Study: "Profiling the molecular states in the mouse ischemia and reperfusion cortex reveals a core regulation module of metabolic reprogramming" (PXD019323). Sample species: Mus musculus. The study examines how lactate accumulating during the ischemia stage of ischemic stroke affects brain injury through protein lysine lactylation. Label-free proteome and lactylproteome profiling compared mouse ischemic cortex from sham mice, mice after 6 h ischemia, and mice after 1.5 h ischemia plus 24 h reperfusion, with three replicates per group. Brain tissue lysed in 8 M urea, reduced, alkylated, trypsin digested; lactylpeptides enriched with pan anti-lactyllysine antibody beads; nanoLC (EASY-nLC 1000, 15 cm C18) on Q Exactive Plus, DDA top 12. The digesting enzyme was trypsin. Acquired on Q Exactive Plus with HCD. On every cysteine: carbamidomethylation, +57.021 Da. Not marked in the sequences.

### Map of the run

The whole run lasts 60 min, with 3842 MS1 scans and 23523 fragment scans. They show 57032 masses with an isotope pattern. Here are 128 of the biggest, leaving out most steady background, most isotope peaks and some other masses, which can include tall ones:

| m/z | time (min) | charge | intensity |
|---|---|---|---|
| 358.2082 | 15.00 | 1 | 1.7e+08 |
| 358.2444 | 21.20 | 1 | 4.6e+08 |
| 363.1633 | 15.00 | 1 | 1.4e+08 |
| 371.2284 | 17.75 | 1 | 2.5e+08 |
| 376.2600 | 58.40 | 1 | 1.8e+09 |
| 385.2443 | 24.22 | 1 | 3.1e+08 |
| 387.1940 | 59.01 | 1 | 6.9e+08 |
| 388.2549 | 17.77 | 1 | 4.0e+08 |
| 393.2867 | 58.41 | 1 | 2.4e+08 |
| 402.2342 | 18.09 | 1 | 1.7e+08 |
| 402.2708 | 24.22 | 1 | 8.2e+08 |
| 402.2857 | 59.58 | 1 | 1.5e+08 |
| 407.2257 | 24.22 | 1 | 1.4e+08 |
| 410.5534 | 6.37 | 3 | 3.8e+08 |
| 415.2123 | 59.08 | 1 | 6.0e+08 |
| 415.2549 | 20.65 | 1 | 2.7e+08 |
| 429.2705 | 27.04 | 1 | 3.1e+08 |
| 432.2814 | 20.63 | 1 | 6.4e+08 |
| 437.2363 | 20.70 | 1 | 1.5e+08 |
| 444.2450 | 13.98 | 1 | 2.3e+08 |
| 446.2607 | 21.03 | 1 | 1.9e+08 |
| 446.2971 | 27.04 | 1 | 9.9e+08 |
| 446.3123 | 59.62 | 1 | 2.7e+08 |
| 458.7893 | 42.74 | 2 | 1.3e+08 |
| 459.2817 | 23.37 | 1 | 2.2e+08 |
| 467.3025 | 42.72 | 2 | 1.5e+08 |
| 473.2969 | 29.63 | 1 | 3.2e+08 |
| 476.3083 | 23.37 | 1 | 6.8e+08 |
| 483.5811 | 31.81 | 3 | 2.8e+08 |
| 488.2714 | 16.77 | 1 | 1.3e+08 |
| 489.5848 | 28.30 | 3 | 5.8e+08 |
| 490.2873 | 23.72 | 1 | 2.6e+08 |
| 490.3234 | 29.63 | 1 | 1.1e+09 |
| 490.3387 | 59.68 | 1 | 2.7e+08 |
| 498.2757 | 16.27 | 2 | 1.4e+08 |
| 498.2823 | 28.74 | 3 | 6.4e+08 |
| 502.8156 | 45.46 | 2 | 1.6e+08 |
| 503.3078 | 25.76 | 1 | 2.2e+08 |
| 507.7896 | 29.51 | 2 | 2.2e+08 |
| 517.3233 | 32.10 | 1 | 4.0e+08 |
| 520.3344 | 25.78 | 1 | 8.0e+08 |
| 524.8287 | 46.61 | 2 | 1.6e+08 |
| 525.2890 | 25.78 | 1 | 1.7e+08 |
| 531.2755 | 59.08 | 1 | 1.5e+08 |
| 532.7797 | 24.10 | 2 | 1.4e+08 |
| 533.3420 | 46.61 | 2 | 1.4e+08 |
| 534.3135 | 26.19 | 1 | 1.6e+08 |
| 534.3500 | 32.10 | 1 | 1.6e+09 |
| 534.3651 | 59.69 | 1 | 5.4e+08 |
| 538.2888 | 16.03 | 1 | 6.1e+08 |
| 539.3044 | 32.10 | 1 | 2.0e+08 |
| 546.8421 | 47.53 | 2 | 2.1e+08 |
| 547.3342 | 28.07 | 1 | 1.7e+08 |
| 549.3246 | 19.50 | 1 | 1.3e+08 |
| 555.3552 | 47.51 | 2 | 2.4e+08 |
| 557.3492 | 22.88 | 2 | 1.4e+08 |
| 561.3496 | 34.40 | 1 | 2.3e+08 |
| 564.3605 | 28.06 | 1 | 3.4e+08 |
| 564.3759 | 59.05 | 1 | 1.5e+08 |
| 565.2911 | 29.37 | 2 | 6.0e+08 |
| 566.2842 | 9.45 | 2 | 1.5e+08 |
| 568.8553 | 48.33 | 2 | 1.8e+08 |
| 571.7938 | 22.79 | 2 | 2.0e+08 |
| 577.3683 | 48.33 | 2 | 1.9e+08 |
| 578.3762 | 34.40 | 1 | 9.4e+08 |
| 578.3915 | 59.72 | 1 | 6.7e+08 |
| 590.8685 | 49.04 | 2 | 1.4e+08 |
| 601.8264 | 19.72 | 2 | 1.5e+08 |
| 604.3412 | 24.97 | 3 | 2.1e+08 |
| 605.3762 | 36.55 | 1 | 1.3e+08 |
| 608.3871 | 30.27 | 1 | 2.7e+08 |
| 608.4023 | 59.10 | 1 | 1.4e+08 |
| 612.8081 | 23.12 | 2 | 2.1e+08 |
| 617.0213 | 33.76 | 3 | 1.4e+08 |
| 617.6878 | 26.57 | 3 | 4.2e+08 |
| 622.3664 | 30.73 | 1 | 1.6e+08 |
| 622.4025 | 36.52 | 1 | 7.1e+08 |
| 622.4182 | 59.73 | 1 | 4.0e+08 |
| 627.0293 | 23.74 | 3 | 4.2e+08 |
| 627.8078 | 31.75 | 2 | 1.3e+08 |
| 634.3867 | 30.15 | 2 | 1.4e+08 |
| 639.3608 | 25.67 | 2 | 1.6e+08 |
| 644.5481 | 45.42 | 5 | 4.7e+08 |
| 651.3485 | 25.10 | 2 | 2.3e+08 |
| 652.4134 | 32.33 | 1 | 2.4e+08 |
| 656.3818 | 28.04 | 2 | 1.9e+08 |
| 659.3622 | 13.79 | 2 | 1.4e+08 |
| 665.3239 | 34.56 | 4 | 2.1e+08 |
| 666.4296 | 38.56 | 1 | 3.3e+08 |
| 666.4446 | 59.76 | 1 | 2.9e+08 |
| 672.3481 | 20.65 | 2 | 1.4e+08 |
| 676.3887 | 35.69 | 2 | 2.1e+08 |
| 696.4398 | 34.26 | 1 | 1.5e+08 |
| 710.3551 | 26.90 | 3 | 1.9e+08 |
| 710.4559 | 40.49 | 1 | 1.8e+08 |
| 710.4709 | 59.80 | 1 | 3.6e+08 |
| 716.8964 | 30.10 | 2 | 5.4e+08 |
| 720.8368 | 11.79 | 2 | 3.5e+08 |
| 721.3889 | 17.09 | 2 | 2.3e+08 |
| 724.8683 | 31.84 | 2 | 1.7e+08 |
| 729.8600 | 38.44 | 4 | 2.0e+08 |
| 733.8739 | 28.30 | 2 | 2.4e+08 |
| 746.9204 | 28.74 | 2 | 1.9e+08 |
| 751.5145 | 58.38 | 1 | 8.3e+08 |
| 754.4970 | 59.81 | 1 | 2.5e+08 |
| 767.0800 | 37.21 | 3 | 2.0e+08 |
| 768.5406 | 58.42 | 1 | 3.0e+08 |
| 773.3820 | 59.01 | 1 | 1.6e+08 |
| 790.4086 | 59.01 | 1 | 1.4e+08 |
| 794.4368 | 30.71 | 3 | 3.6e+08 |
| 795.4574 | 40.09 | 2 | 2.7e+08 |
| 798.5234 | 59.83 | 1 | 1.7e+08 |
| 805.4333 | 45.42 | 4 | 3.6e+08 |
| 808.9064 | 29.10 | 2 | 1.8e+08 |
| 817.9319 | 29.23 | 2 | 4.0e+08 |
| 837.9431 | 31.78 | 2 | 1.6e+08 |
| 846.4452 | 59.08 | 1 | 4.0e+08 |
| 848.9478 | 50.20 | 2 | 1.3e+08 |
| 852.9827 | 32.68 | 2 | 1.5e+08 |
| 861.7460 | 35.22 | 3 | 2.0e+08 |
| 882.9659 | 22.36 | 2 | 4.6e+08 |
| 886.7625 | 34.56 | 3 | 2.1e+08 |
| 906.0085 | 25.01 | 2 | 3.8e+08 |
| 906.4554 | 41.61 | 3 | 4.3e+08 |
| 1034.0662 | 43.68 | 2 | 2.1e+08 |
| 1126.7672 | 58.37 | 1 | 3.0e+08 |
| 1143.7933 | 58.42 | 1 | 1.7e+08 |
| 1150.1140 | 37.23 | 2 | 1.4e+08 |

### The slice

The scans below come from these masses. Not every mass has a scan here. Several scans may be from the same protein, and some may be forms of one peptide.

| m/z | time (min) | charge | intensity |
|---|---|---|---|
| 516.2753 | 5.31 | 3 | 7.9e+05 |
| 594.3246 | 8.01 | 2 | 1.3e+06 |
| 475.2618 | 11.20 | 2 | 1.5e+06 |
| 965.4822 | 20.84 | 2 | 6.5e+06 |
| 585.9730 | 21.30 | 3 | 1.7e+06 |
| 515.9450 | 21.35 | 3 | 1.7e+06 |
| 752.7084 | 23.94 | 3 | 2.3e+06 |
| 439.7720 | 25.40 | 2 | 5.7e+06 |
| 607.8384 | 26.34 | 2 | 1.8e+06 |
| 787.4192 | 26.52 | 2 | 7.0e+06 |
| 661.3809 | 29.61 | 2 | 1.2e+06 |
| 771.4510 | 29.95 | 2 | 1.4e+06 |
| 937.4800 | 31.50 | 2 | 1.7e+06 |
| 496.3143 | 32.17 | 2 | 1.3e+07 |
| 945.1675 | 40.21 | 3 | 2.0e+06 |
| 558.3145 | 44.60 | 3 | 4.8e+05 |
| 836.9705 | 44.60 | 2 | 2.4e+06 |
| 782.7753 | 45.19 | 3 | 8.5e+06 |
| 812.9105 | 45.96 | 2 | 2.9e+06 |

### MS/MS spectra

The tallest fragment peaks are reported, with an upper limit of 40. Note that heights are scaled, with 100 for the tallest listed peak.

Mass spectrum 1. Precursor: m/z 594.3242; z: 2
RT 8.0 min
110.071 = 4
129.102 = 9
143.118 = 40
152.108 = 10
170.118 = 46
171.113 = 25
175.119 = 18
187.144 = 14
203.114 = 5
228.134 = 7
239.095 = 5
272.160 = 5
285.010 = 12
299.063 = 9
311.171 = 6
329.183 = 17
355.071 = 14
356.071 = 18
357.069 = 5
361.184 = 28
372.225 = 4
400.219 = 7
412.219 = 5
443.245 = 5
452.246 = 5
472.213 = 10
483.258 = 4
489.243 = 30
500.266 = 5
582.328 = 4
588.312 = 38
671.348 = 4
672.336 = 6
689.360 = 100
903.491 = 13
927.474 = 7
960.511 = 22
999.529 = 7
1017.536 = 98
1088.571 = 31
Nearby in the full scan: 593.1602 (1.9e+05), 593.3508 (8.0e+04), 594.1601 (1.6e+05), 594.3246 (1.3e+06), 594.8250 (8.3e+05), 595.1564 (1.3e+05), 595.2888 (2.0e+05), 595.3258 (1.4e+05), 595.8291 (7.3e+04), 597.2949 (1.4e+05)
Leading candidate: VAGGK[hydroxyisobutyryl]TVQGER, 90%
Ion assignments: y6 689.360; y9 1017.536; a2 143.118; y5 588.312; y10 1088.571; y4 489.243; y3 361.184; b2 171.113; y8 960.511; y1 175.119; int(GGK[hydroxyisobutyryl]) 329.183; y7 903.491; y4-17 472.213; b3 228.134; y9-18 999.529; int(AGGK[hydroxyisobutyryl]) 400.219; y6-17 672.336; y7^2+ 452.246; y7-18^2+ 443.245; int(GK[hydroxyisobutyryl]) 272.160; y9-18^2+ 500.266; y6-18 671.348; b6-18 582.328

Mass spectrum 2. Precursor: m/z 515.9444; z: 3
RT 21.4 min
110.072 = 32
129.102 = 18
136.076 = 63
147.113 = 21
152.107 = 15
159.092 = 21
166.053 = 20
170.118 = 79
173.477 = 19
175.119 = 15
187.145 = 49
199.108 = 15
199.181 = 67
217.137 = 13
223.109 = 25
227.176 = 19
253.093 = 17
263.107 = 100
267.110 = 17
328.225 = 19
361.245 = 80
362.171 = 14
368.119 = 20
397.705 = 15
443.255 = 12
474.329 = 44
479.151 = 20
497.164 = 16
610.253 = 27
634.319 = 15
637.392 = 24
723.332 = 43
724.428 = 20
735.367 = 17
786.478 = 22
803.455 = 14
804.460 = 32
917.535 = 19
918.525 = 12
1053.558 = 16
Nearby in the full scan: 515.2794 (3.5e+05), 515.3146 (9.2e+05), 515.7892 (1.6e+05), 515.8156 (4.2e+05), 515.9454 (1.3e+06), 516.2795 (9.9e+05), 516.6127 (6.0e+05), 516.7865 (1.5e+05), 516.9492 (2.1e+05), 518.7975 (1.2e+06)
Leading candidate: ILEHDDVSYLK[hydroxyisobutyryl]K, 90%
Ion assignments: y2 361.245; a2 199.181; imm. Y 136.076; y3 474.329; b6 723.332; imm. H 110.072; y4 637.392; y1 147.113; y5 724.428; int(HDD) 368.119; a3 328.225; b2 227.176; y1-18 129.102; int(HD) 253.093; int(EH) 267.110; int(EHDD) 497.164; y8 1053.558; b6^2+ 362.171

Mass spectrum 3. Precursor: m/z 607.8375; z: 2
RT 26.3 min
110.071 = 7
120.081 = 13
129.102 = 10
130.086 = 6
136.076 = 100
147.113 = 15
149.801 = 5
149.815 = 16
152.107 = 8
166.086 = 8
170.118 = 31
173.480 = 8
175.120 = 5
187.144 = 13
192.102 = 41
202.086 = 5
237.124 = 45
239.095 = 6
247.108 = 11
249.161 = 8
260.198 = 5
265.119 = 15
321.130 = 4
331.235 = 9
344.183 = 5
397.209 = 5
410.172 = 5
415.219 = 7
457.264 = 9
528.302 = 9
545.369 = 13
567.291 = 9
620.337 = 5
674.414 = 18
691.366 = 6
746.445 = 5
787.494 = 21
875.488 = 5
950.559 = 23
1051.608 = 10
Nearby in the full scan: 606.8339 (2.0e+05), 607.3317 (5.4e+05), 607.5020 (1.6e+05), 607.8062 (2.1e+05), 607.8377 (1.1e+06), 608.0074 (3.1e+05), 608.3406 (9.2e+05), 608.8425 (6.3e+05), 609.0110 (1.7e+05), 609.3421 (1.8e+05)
Leading candidate: YTYLEK[hydroxyisobutyryl]AIK, 90%
Ion assignments: imm. Y 136.076; a2 237.124; y7 950.559; y6 787.494; y5 674.414; y1 147.113; b2 265.119; y4 545.369; b2-18 247.108; y8 1051.608; y1-18 129.102; int(LEK[hydroxyisobutyryl]) 457.264; int(LEK[hydroxyisobutyryl]A) 528.302; y3 331.235; int(EK[hydroxyisobutyryl]A) 415.219; y1-17 130.086; b3-18 410.172; int(EK[hydroxyisobutyryl]A-18) 397.209; y2 260.198; int(EK[hydroxyisobutyryl]) 344.183

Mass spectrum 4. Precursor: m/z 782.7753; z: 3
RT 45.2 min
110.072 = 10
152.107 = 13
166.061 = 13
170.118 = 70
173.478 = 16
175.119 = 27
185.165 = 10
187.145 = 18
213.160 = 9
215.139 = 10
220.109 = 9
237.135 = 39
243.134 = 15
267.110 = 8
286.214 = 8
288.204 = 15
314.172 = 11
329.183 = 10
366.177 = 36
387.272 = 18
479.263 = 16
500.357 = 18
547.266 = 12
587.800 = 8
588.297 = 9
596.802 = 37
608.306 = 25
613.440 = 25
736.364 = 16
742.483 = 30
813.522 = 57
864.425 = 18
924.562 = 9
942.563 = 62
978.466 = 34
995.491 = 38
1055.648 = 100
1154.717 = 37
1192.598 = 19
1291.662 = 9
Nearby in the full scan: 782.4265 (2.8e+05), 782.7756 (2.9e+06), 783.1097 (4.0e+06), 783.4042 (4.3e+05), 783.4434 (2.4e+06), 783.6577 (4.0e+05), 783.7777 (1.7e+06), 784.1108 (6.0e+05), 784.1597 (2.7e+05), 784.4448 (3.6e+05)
Leading candidate: VHELEQQNK[hydroxyisobutyryl]VLEAELLVLR, 90%
Ion assignments: y9 1055.648; y8 942.563; y7 813.522; b2 237.135; y10 1154.717; b9^2+ 596.802; b3 366.177; b8 978.466; y6 742.483; y1 175.119; y5 613.440; b5 608.306; b9 1192.598; b7 864.425; y3 387.272; y4 500.357; b6 736.364; b4 479.263; y2 288.204; int(EL) 243.134; int(LEA) 314.172; imm. H 110.072; int(EL-28) 215.139; int(NK[hydroxyisobutyryl]) 329.183; int(VL-28) 185.165; b9-18^2+ isotope 588.297; int(VL) 213.160; y8-18 924.562; b10 1291.662; b9-18^2+ 587.800; int(HE) 267.110

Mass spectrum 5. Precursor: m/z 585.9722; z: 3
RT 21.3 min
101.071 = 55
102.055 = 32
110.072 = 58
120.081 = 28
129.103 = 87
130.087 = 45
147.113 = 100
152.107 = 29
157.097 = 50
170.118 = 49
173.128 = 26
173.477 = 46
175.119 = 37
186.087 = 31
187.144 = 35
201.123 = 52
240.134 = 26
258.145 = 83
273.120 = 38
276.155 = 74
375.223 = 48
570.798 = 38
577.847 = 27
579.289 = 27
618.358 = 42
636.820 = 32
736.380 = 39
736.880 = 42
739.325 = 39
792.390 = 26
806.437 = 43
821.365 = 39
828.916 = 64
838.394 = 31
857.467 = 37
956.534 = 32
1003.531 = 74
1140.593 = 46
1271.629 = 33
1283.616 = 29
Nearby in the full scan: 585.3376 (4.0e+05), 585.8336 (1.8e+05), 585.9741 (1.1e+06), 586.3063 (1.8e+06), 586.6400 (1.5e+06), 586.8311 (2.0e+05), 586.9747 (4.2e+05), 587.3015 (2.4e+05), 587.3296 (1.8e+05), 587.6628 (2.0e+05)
Leading candidate: VGQSIMHGK[hydroxyisobutyryl]DLEVEK, 75%
Ion assignments: y1 147.113; a2 129.103; y2-18 258.145; y2 276.155; y8 1003.531; y14^2+ 828.916; imm. H 110.072; imm. Q 101.071; int(SI) 201.123; b2 157.097; y3 375.223; y9 1140.593; y1-17 130.087; y12^2+ isotope 736.880; y12^2+ 736.380; int(GQS) 273.120; y9^2+ 570.798; y10 1271.629; imm. E 102.055; int(GQ) 186.087; int(SI-28) 173.128; b8-18 792.390

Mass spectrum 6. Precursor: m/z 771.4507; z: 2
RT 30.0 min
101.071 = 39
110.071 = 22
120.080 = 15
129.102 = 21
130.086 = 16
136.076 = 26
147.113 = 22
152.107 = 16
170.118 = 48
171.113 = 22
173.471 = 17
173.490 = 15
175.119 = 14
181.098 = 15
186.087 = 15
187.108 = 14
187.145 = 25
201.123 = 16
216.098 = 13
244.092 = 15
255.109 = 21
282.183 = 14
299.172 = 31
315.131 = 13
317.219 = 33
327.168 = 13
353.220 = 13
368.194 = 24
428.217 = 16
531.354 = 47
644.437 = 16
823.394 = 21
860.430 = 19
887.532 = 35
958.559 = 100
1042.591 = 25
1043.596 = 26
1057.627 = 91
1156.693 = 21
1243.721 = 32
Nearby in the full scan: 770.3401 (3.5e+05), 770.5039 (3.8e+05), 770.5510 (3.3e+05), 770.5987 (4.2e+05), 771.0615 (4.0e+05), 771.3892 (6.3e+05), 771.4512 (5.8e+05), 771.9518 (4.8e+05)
Leading candidate: LGQSVVADQLK[hydroxyisobutyryl]GLK, 90%
Ion assignments: y8 958.559; y9 1057.627; y4 531.354; imm. Q 101.071; y7 887.532; y3 317.219; y11 1243.721; b3 299.172; b4-18 368.194; b2 171.113; y1 147.113; y10 1156.693; y1-18 129.102; y1-17 130.086; int(ADQL) 428.217; y5 644.437; int(DQ) 244.092; int(GQ) 186.087; int(SV) 187.108; int(ADQ) 315.131; int(QS) 216.098

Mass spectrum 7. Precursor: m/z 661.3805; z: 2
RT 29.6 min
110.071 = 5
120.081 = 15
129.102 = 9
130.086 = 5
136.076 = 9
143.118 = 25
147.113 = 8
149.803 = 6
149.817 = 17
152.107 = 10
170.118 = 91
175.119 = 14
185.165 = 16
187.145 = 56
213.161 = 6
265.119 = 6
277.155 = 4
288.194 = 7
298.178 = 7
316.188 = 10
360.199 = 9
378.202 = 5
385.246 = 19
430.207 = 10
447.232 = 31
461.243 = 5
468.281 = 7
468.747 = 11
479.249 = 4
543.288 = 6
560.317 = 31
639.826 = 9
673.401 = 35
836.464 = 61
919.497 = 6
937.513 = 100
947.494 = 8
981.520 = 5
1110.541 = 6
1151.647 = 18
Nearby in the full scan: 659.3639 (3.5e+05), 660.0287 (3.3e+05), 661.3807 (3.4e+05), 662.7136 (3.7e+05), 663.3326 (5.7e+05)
Leading candidate: GLK[hydroxyisobutyryl]TYLISGQR, 90%
Ion assignments: y8 937.513; y7 836.464; y6 673.401; y5 560.317; y4 447.232; a2 143.118; b3 385.246; y9 1151.647; y1 175.119; int(K[hydroxyisobutyryl]T) 316.188; y4-17 430.207; imm. Y 136.076; y3 360.199; int(K[hydroxyisobutyryl]T-28) 288.194; b4-18 468.281; int(K[hydroxyisobutyryl]T-18) 298.178; int(TY) 265.119; y5-17 543.288; y8-18 919.497; int(TYL) 378.202; int(K[hydroxyisobutyryl]TY-18) 461.243; int(K[hydroxyisobutyryl]TY) 479.249; int(YL) 277.155

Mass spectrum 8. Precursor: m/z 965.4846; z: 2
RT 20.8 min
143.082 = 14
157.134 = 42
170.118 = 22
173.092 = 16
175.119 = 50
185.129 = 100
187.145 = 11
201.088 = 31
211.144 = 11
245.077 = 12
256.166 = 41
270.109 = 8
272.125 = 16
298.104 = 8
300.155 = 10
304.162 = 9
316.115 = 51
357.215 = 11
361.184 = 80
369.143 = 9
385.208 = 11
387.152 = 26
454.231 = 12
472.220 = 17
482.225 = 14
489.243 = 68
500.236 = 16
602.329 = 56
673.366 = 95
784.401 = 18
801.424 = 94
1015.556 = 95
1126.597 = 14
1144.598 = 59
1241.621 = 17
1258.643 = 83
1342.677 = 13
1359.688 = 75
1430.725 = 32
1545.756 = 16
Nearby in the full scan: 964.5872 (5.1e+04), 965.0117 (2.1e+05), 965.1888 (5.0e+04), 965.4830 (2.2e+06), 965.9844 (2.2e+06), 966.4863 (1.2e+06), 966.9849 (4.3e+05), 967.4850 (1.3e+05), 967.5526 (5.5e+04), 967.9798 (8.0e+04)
Leading candidate: LAAEDATNEK[hydroxyisobutyryl]QALQGER, 90%
Ion assignments: b2 185.129; y8 1015.556; y6 673.366; y7 801.424; y10 1258.643; y3 361.184; y11 1359.688; y4 489.243; y9 1144.598; y5 602.329; int(AED) 316.115; y1 175.119; a2 157.134; b3 256.166; y12 1430.725; int(AE) 201.088; int(AAED) 387.152; y7-17 784.401; y10-17 1241.621; y4-17 472.220; int(AAE) 272.125; y13 1545.756; int(AT) 173.092; b5 500.236; y9-18 1126.597; int(AA) 143.082; b5-18 482.225; int(ED) 245.077; a4 357.215; b4 385.208; y2 304.162; int(AED-18) 298.104

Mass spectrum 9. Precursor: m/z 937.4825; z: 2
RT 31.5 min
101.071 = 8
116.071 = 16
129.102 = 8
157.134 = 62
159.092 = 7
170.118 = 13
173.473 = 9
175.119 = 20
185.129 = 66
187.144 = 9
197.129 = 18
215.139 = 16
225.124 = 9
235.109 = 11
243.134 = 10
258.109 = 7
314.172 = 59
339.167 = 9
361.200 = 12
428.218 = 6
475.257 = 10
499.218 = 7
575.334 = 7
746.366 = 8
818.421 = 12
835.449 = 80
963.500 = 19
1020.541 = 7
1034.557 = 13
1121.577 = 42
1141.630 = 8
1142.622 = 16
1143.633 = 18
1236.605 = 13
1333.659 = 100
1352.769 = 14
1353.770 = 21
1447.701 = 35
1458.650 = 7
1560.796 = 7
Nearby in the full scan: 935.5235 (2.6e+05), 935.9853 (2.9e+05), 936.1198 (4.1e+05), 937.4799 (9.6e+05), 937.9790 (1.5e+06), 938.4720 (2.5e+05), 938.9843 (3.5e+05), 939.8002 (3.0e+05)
Leading candidate: AIEINPDSAQPYK[hydroxyisobutyryl]WR, 90%
Ion assignments: y10 1333.659; y5 835.449; b2 185.129; a2 157.134; b3 314.172; y8 1121.577; y11 1447.701; y1 175.119; y6 963.500; int(IE-28) 215.139; y9 1236.605; y2 361.200; y5-17 818.421; int(IE) 243.134; int(PYK[hydroxyisobutyryl]) 475.257; int(IE-18) 225.124; imm. Q 101.071; y12 1560.796; y3 575.334; imm. W 159.092; int(PDSAQ) 499.218

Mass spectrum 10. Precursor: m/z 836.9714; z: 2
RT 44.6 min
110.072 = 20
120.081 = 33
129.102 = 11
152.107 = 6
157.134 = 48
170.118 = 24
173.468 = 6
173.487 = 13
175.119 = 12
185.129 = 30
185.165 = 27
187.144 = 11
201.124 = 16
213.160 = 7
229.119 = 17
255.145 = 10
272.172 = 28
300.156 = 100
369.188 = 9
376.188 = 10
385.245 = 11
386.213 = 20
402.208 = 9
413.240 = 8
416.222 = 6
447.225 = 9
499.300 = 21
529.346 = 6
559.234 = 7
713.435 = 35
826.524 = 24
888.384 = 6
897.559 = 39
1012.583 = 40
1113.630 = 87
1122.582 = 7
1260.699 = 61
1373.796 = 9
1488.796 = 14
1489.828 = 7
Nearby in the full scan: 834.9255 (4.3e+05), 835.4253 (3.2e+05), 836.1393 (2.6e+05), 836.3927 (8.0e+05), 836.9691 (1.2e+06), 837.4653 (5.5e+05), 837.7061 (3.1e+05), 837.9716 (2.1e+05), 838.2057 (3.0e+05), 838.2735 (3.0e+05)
Leading candidate: AIDLFTDAIK[hydroxyisobutyryl]LNPR, 90%
Ion assignments: b3 300.156; y9 1113.630; y10 1260.699; a2 157.134; y8 1012.583; y7 897.559; y5 713.435; imm. F 120.081; b2 185.129; y2 272.172; y6 826.524; y4 499.300; y3 386.213; int(ID) 229.119; int(ID-28) 201.124; y12 1488.796; y1 175.119; a4 385.245; int(DLF) 376.188; y2-17 255.145; y3-17 369.188; y11 1373.796; b4 413.240

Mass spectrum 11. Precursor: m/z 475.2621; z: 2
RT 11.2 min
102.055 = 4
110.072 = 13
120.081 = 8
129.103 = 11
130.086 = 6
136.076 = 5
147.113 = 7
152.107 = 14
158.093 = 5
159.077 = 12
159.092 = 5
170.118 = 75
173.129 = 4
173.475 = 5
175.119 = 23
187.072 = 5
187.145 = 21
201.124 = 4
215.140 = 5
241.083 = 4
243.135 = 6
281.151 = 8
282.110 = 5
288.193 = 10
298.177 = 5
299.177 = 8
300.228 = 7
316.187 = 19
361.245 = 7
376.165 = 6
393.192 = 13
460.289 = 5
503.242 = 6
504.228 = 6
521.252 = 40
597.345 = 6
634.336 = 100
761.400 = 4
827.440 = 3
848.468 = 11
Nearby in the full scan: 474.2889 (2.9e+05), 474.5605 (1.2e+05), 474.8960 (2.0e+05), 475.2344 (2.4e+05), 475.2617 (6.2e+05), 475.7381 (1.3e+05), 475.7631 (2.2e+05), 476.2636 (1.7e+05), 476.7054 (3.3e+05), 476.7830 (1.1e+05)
Leading candidate: TK[hydroxyisobutyryl]IQSMR, 90%
Ion assignments: y5 634.336; y4 521.252; y1 175.119; b2 316.187; y3 393.192; y6 848.468; a2 288.193; y4-17 504.228; y3-17 376.165; y4-18 503.242; y1-17 158.093; b2-18 298.177

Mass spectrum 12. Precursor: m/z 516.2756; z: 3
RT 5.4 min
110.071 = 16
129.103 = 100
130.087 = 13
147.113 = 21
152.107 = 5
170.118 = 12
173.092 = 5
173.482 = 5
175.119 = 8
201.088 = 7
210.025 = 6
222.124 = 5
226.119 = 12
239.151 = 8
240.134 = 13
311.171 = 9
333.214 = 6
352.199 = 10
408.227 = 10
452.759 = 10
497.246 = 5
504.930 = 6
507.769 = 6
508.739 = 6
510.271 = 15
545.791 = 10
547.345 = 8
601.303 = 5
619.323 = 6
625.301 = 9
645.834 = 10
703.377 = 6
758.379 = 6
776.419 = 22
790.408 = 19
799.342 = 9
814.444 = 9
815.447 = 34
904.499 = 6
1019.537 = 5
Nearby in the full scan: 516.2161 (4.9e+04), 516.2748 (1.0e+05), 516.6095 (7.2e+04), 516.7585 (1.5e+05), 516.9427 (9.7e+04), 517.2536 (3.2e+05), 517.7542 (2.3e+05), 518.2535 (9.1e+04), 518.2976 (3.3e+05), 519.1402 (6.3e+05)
Leading candidate: KQEFLGK[hydroxyisobutyryl]GNFHR, 35%
Ion assignments: imm. H 110.071; precursor-18^3+ 510.271; b2-17 240.134; y10^2+ 645.834; b2-18 239.151; y1 175.119; b6 703.377

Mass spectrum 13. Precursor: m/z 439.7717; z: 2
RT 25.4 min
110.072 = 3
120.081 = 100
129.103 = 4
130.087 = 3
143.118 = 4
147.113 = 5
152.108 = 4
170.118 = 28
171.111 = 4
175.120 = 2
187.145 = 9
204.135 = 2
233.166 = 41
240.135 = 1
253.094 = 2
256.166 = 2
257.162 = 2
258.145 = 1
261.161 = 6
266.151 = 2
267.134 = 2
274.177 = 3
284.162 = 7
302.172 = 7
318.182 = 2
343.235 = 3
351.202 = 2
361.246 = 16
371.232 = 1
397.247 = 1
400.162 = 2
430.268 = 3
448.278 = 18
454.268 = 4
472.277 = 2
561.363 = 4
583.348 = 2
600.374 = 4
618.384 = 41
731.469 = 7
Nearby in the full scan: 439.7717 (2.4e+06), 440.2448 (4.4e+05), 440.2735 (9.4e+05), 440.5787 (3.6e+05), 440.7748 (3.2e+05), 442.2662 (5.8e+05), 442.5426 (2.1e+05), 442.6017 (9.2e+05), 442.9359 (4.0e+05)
Leading candidate: FLGLSK[hydroxyisobutyryl]K, 90%
Ion assignments: imm. F 120.081; a2 233.166; y5 618.384; y3 448.278; y2 361.246; int(SK[hydroxyisobutyryl]) 302.172; y6 731.469; int(SK[hydroxyisobutyryl]-18) 284.162; b2 261.161; y1 147.113; y1-18 129.103; y4 561.363; y5-18 600.374; y2-18 343.235; y1-17 130.087; int(SK[hydroxyisobutyryl]-28) 274.177; y3-18 430.268; b3 318.182; int(GLSK[hydroxyisobutyryl]) 472.277; int(LGLS) 371.232; int(GLS-18) 240.135; int(GLS) 258.145

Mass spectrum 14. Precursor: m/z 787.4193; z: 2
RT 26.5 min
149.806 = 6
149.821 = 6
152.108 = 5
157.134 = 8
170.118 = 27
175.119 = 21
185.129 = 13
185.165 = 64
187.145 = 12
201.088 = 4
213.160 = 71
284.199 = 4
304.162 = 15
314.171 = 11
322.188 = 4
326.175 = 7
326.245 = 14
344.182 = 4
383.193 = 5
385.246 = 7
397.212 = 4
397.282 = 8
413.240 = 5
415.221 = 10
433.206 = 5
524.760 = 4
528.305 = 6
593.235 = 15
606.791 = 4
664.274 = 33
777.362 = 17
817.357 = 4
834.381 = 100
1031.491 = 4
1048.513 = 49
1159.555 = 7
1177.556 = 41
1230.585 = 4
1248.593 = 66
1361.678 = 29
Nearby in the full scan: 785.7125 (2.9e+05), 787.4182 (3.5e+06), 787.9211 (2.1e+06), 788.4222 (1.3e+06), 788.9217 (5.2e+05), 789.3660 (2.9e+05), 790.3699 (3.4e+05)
Leading candidate: LVIAEK[hydroxyisobutyryl]GLACEER, 90%
Ion assignments: y7 834.381; b2 213.160; y10 1248.593; a2 185.165; y8 1048.513; y9 1177.556; y5 664.274; y11 1361.678; y1 175.119; y6 777.362; y4 593.235; y2 304.162; b3 326.245; int(IA) 185.129; int(IAE) 314.171; int(AEK[hydroxyisobutyryl]) 415.221; int(IA-28) 157.134; b4 397.282; int(EK[hydroxyisobutyryl]-18) 326.175; y9-18 1159.555; int(K[hydroxyisobutyryl]GL) 385.246; int(IAEK[hydroxyisobutyryl]) 528.305; int(VIAE) 413.240; y3 433.206; int(AEK[hydroxyisobutyryl]-18) 397.212; y10-18 1230.585; int(VIA) 284.199; int(AE) 201.088; y7-17 817.357; int(EK[hydroxyisobutyryl]) 344.182; y8^2+ 524.760; y8-17 1031.491

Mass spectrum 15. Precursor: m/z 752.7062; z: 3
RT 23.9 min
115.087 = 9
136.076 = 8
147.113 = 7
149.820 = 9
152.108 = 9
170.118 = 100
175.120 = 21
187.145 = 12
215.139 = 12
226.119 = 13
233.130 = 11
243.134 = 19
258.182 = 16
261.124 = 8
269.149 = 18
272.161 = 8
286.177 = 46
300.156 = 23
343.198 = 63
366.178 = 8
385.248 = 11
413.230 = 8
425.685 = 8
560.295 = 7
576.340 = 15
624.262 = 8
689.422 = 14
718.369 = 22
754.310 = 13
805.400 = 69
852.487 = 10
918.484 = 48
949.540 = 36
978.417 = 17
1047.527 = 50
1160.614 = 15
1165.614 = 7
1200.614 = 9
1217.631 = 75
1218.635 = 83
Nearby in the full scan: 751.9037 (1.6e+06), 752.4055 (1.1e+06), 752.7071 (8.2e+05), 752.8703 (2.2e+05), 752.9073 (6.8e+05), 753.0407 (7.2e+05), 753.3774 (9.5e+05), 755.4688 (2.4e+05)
Leading candidate: LDHEEEPQLSEPYLSK[hydroxyisobutyryl]QK, 25%; LDHEEEPQLSEPYLSKQK[hydroxyisobutyryl], 10%
Ion assignments under the best match: y7 949.540; b8 978.417; y4 576.340; y5 689.422; y6 852.487; b5 624.262; imm. Y 136.076; b3 366.178; b7^2+ 425.685; y1 147.113; y9 1165.614

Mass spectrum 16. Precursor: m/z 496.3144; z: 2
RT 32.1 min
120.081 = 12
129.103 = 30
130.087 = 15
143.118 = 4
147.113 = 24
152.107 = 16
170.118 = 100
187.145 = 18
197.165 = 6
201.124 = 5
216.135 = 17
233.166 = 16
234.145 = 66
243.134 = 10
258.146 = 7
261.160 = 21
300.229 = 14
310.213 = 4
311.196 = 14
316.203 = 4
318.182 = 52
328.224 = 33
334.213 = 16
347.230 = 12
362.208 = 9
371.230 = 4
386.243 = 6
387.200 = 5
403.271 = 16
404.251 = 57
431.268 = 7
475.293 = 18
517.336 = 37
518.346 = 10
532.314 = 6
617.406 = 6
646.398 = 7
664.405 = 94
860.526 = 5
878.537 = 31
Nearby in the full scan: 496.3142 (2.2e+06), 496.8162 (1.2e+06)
Leading candidate: LK[hydroxyisobutyryl]FLGLSK, 90%
Ion assignments: y6 664.405; y2 234.145; y4 404.251; int(FLG) 318.182; y5 517.336; b2 328.224; y7 878.537; y1-18 129.103; y1 147.113; int(FL) 261.160; b3 475.293; y2-18 216.135; int(FL-28) 233.166; int(K[hydroxyisobutyryl]F-28) 334.213; y1-17 130.087; b2-17 311.196; a2 300.229; y3 347.230; imm. F 120.081; int(K[hydroxyisobutyryl]F) 362.208; y6-18 646.398; int(FLGL) 431.268; int(GLS) 258.146; int(K[hydroxyisobutyryl]FLG) 532.314; y4-18 386.243; y7-18 860.526; int(LS) 201.124; b2-18 310.213; b6-17^2+ 371.230

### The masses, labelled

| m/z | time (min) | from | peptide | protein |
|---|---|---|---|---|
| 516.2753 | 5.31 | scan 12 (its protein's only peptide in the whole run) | KQEFLGK[hydroxyisobutyryl]GNFHR (only a guess) | Adam33, if the peptide is right (rests on one peptide) |
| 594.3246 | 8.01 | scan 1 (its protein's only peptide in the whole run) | VAGGK[hydroxyisobutyryl]TVQGER | Tars3 (rests on one peptide) |
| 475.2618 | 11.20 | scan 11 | TK[hydroxyisobutyryl]IQSMR | Adcy9 |
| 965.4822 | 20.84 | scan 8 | LAAEDATNEK[hydroxyisobutyryl]QALQGER | Nefl |
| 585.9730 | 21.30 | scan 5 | VGQSIMHGK[hydroxyisobutyryl]DLEVEK (uncertain) | Adcy9, if the peptide is right |
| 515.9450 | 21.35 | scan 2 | ILEHDDVSYLK[hydroxyisobutyryl]K | Gdap1l1 |
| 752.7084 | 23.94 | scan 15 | LDHEEEPQLSEPYLSK[hydroxyisobutyryl]QK (only a guess) | Gdap1l1, if the peptide is right |
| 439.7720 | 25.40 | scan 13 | FLGLSK[hydroxyisobutyryl]K | Gdap1l1 |
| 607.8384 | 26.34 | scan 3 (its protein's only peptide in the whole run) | YTYLEK[hydroxyisobutyryl]AIK | Usp7 (rests on one peptide) |
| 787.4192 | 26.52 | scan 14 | LVIAEK[hydroxyisobutyryl]GLACEER | Gdap1l1 |
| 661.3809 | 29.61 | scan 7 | GLK[hydroxyisobutyryl]TYLISGQR | Adcy9 |
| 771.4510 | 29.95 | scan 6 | LGQSVVADQLK[hydroxyisobutyryl]GLK | Adcy9 |
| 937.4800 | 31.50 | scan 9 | AIEINPDSAQPYK[hydroxyisobutyryl]WR | St13 |
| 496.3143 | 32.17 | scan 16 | LK[hydroxyisobutyryl]FLGLSK | Gdap1l1 |
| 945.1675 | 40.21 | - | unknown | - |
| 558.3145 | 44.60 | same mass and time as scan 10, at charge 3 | AIDLFTDAIK[hydroxyisobutyryl]LNPR | St13 |
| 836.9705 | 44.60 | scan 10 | AIDLFTDAIK[hydroxyisobutyryl]LNPR | St13 |
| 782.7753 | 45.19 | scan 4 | VHELEQQNK[hydroxyisobutyryl]VLEAELLVLR | Nefl |
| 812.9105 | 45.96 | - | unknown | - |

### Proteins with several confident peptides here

- Scans 2, 13, 14 and 16: 4 peptides of Ganglioside-induced differentiation-associated protein 1-like 1 (Gdap1l1, Q8VE33). These scans cover residues 66-78, 221-232 and 283-291 of its 370 residues. Scan 15 may belong here too.
- Scans 4 and 8: 2 peptides of Neurofilament light polypeptide (Nefl, P08551). These scans cover residues 108-126 and 148-164 of its 543 residues.
- Scans 6, 7 and 11: 3 peptides of Adenylate cyclase type 9 (Adcy9, P51830). These scans cover residues 554-575 and 1019-1025 of its 1353 residues. Scan 5 may belong here too.
- Scans 9 and 10: 2 peptides of Hsc70-interacting protein (St13, Q99L47). These scans cover residues 132-145 and 173-187 of its 371 residues.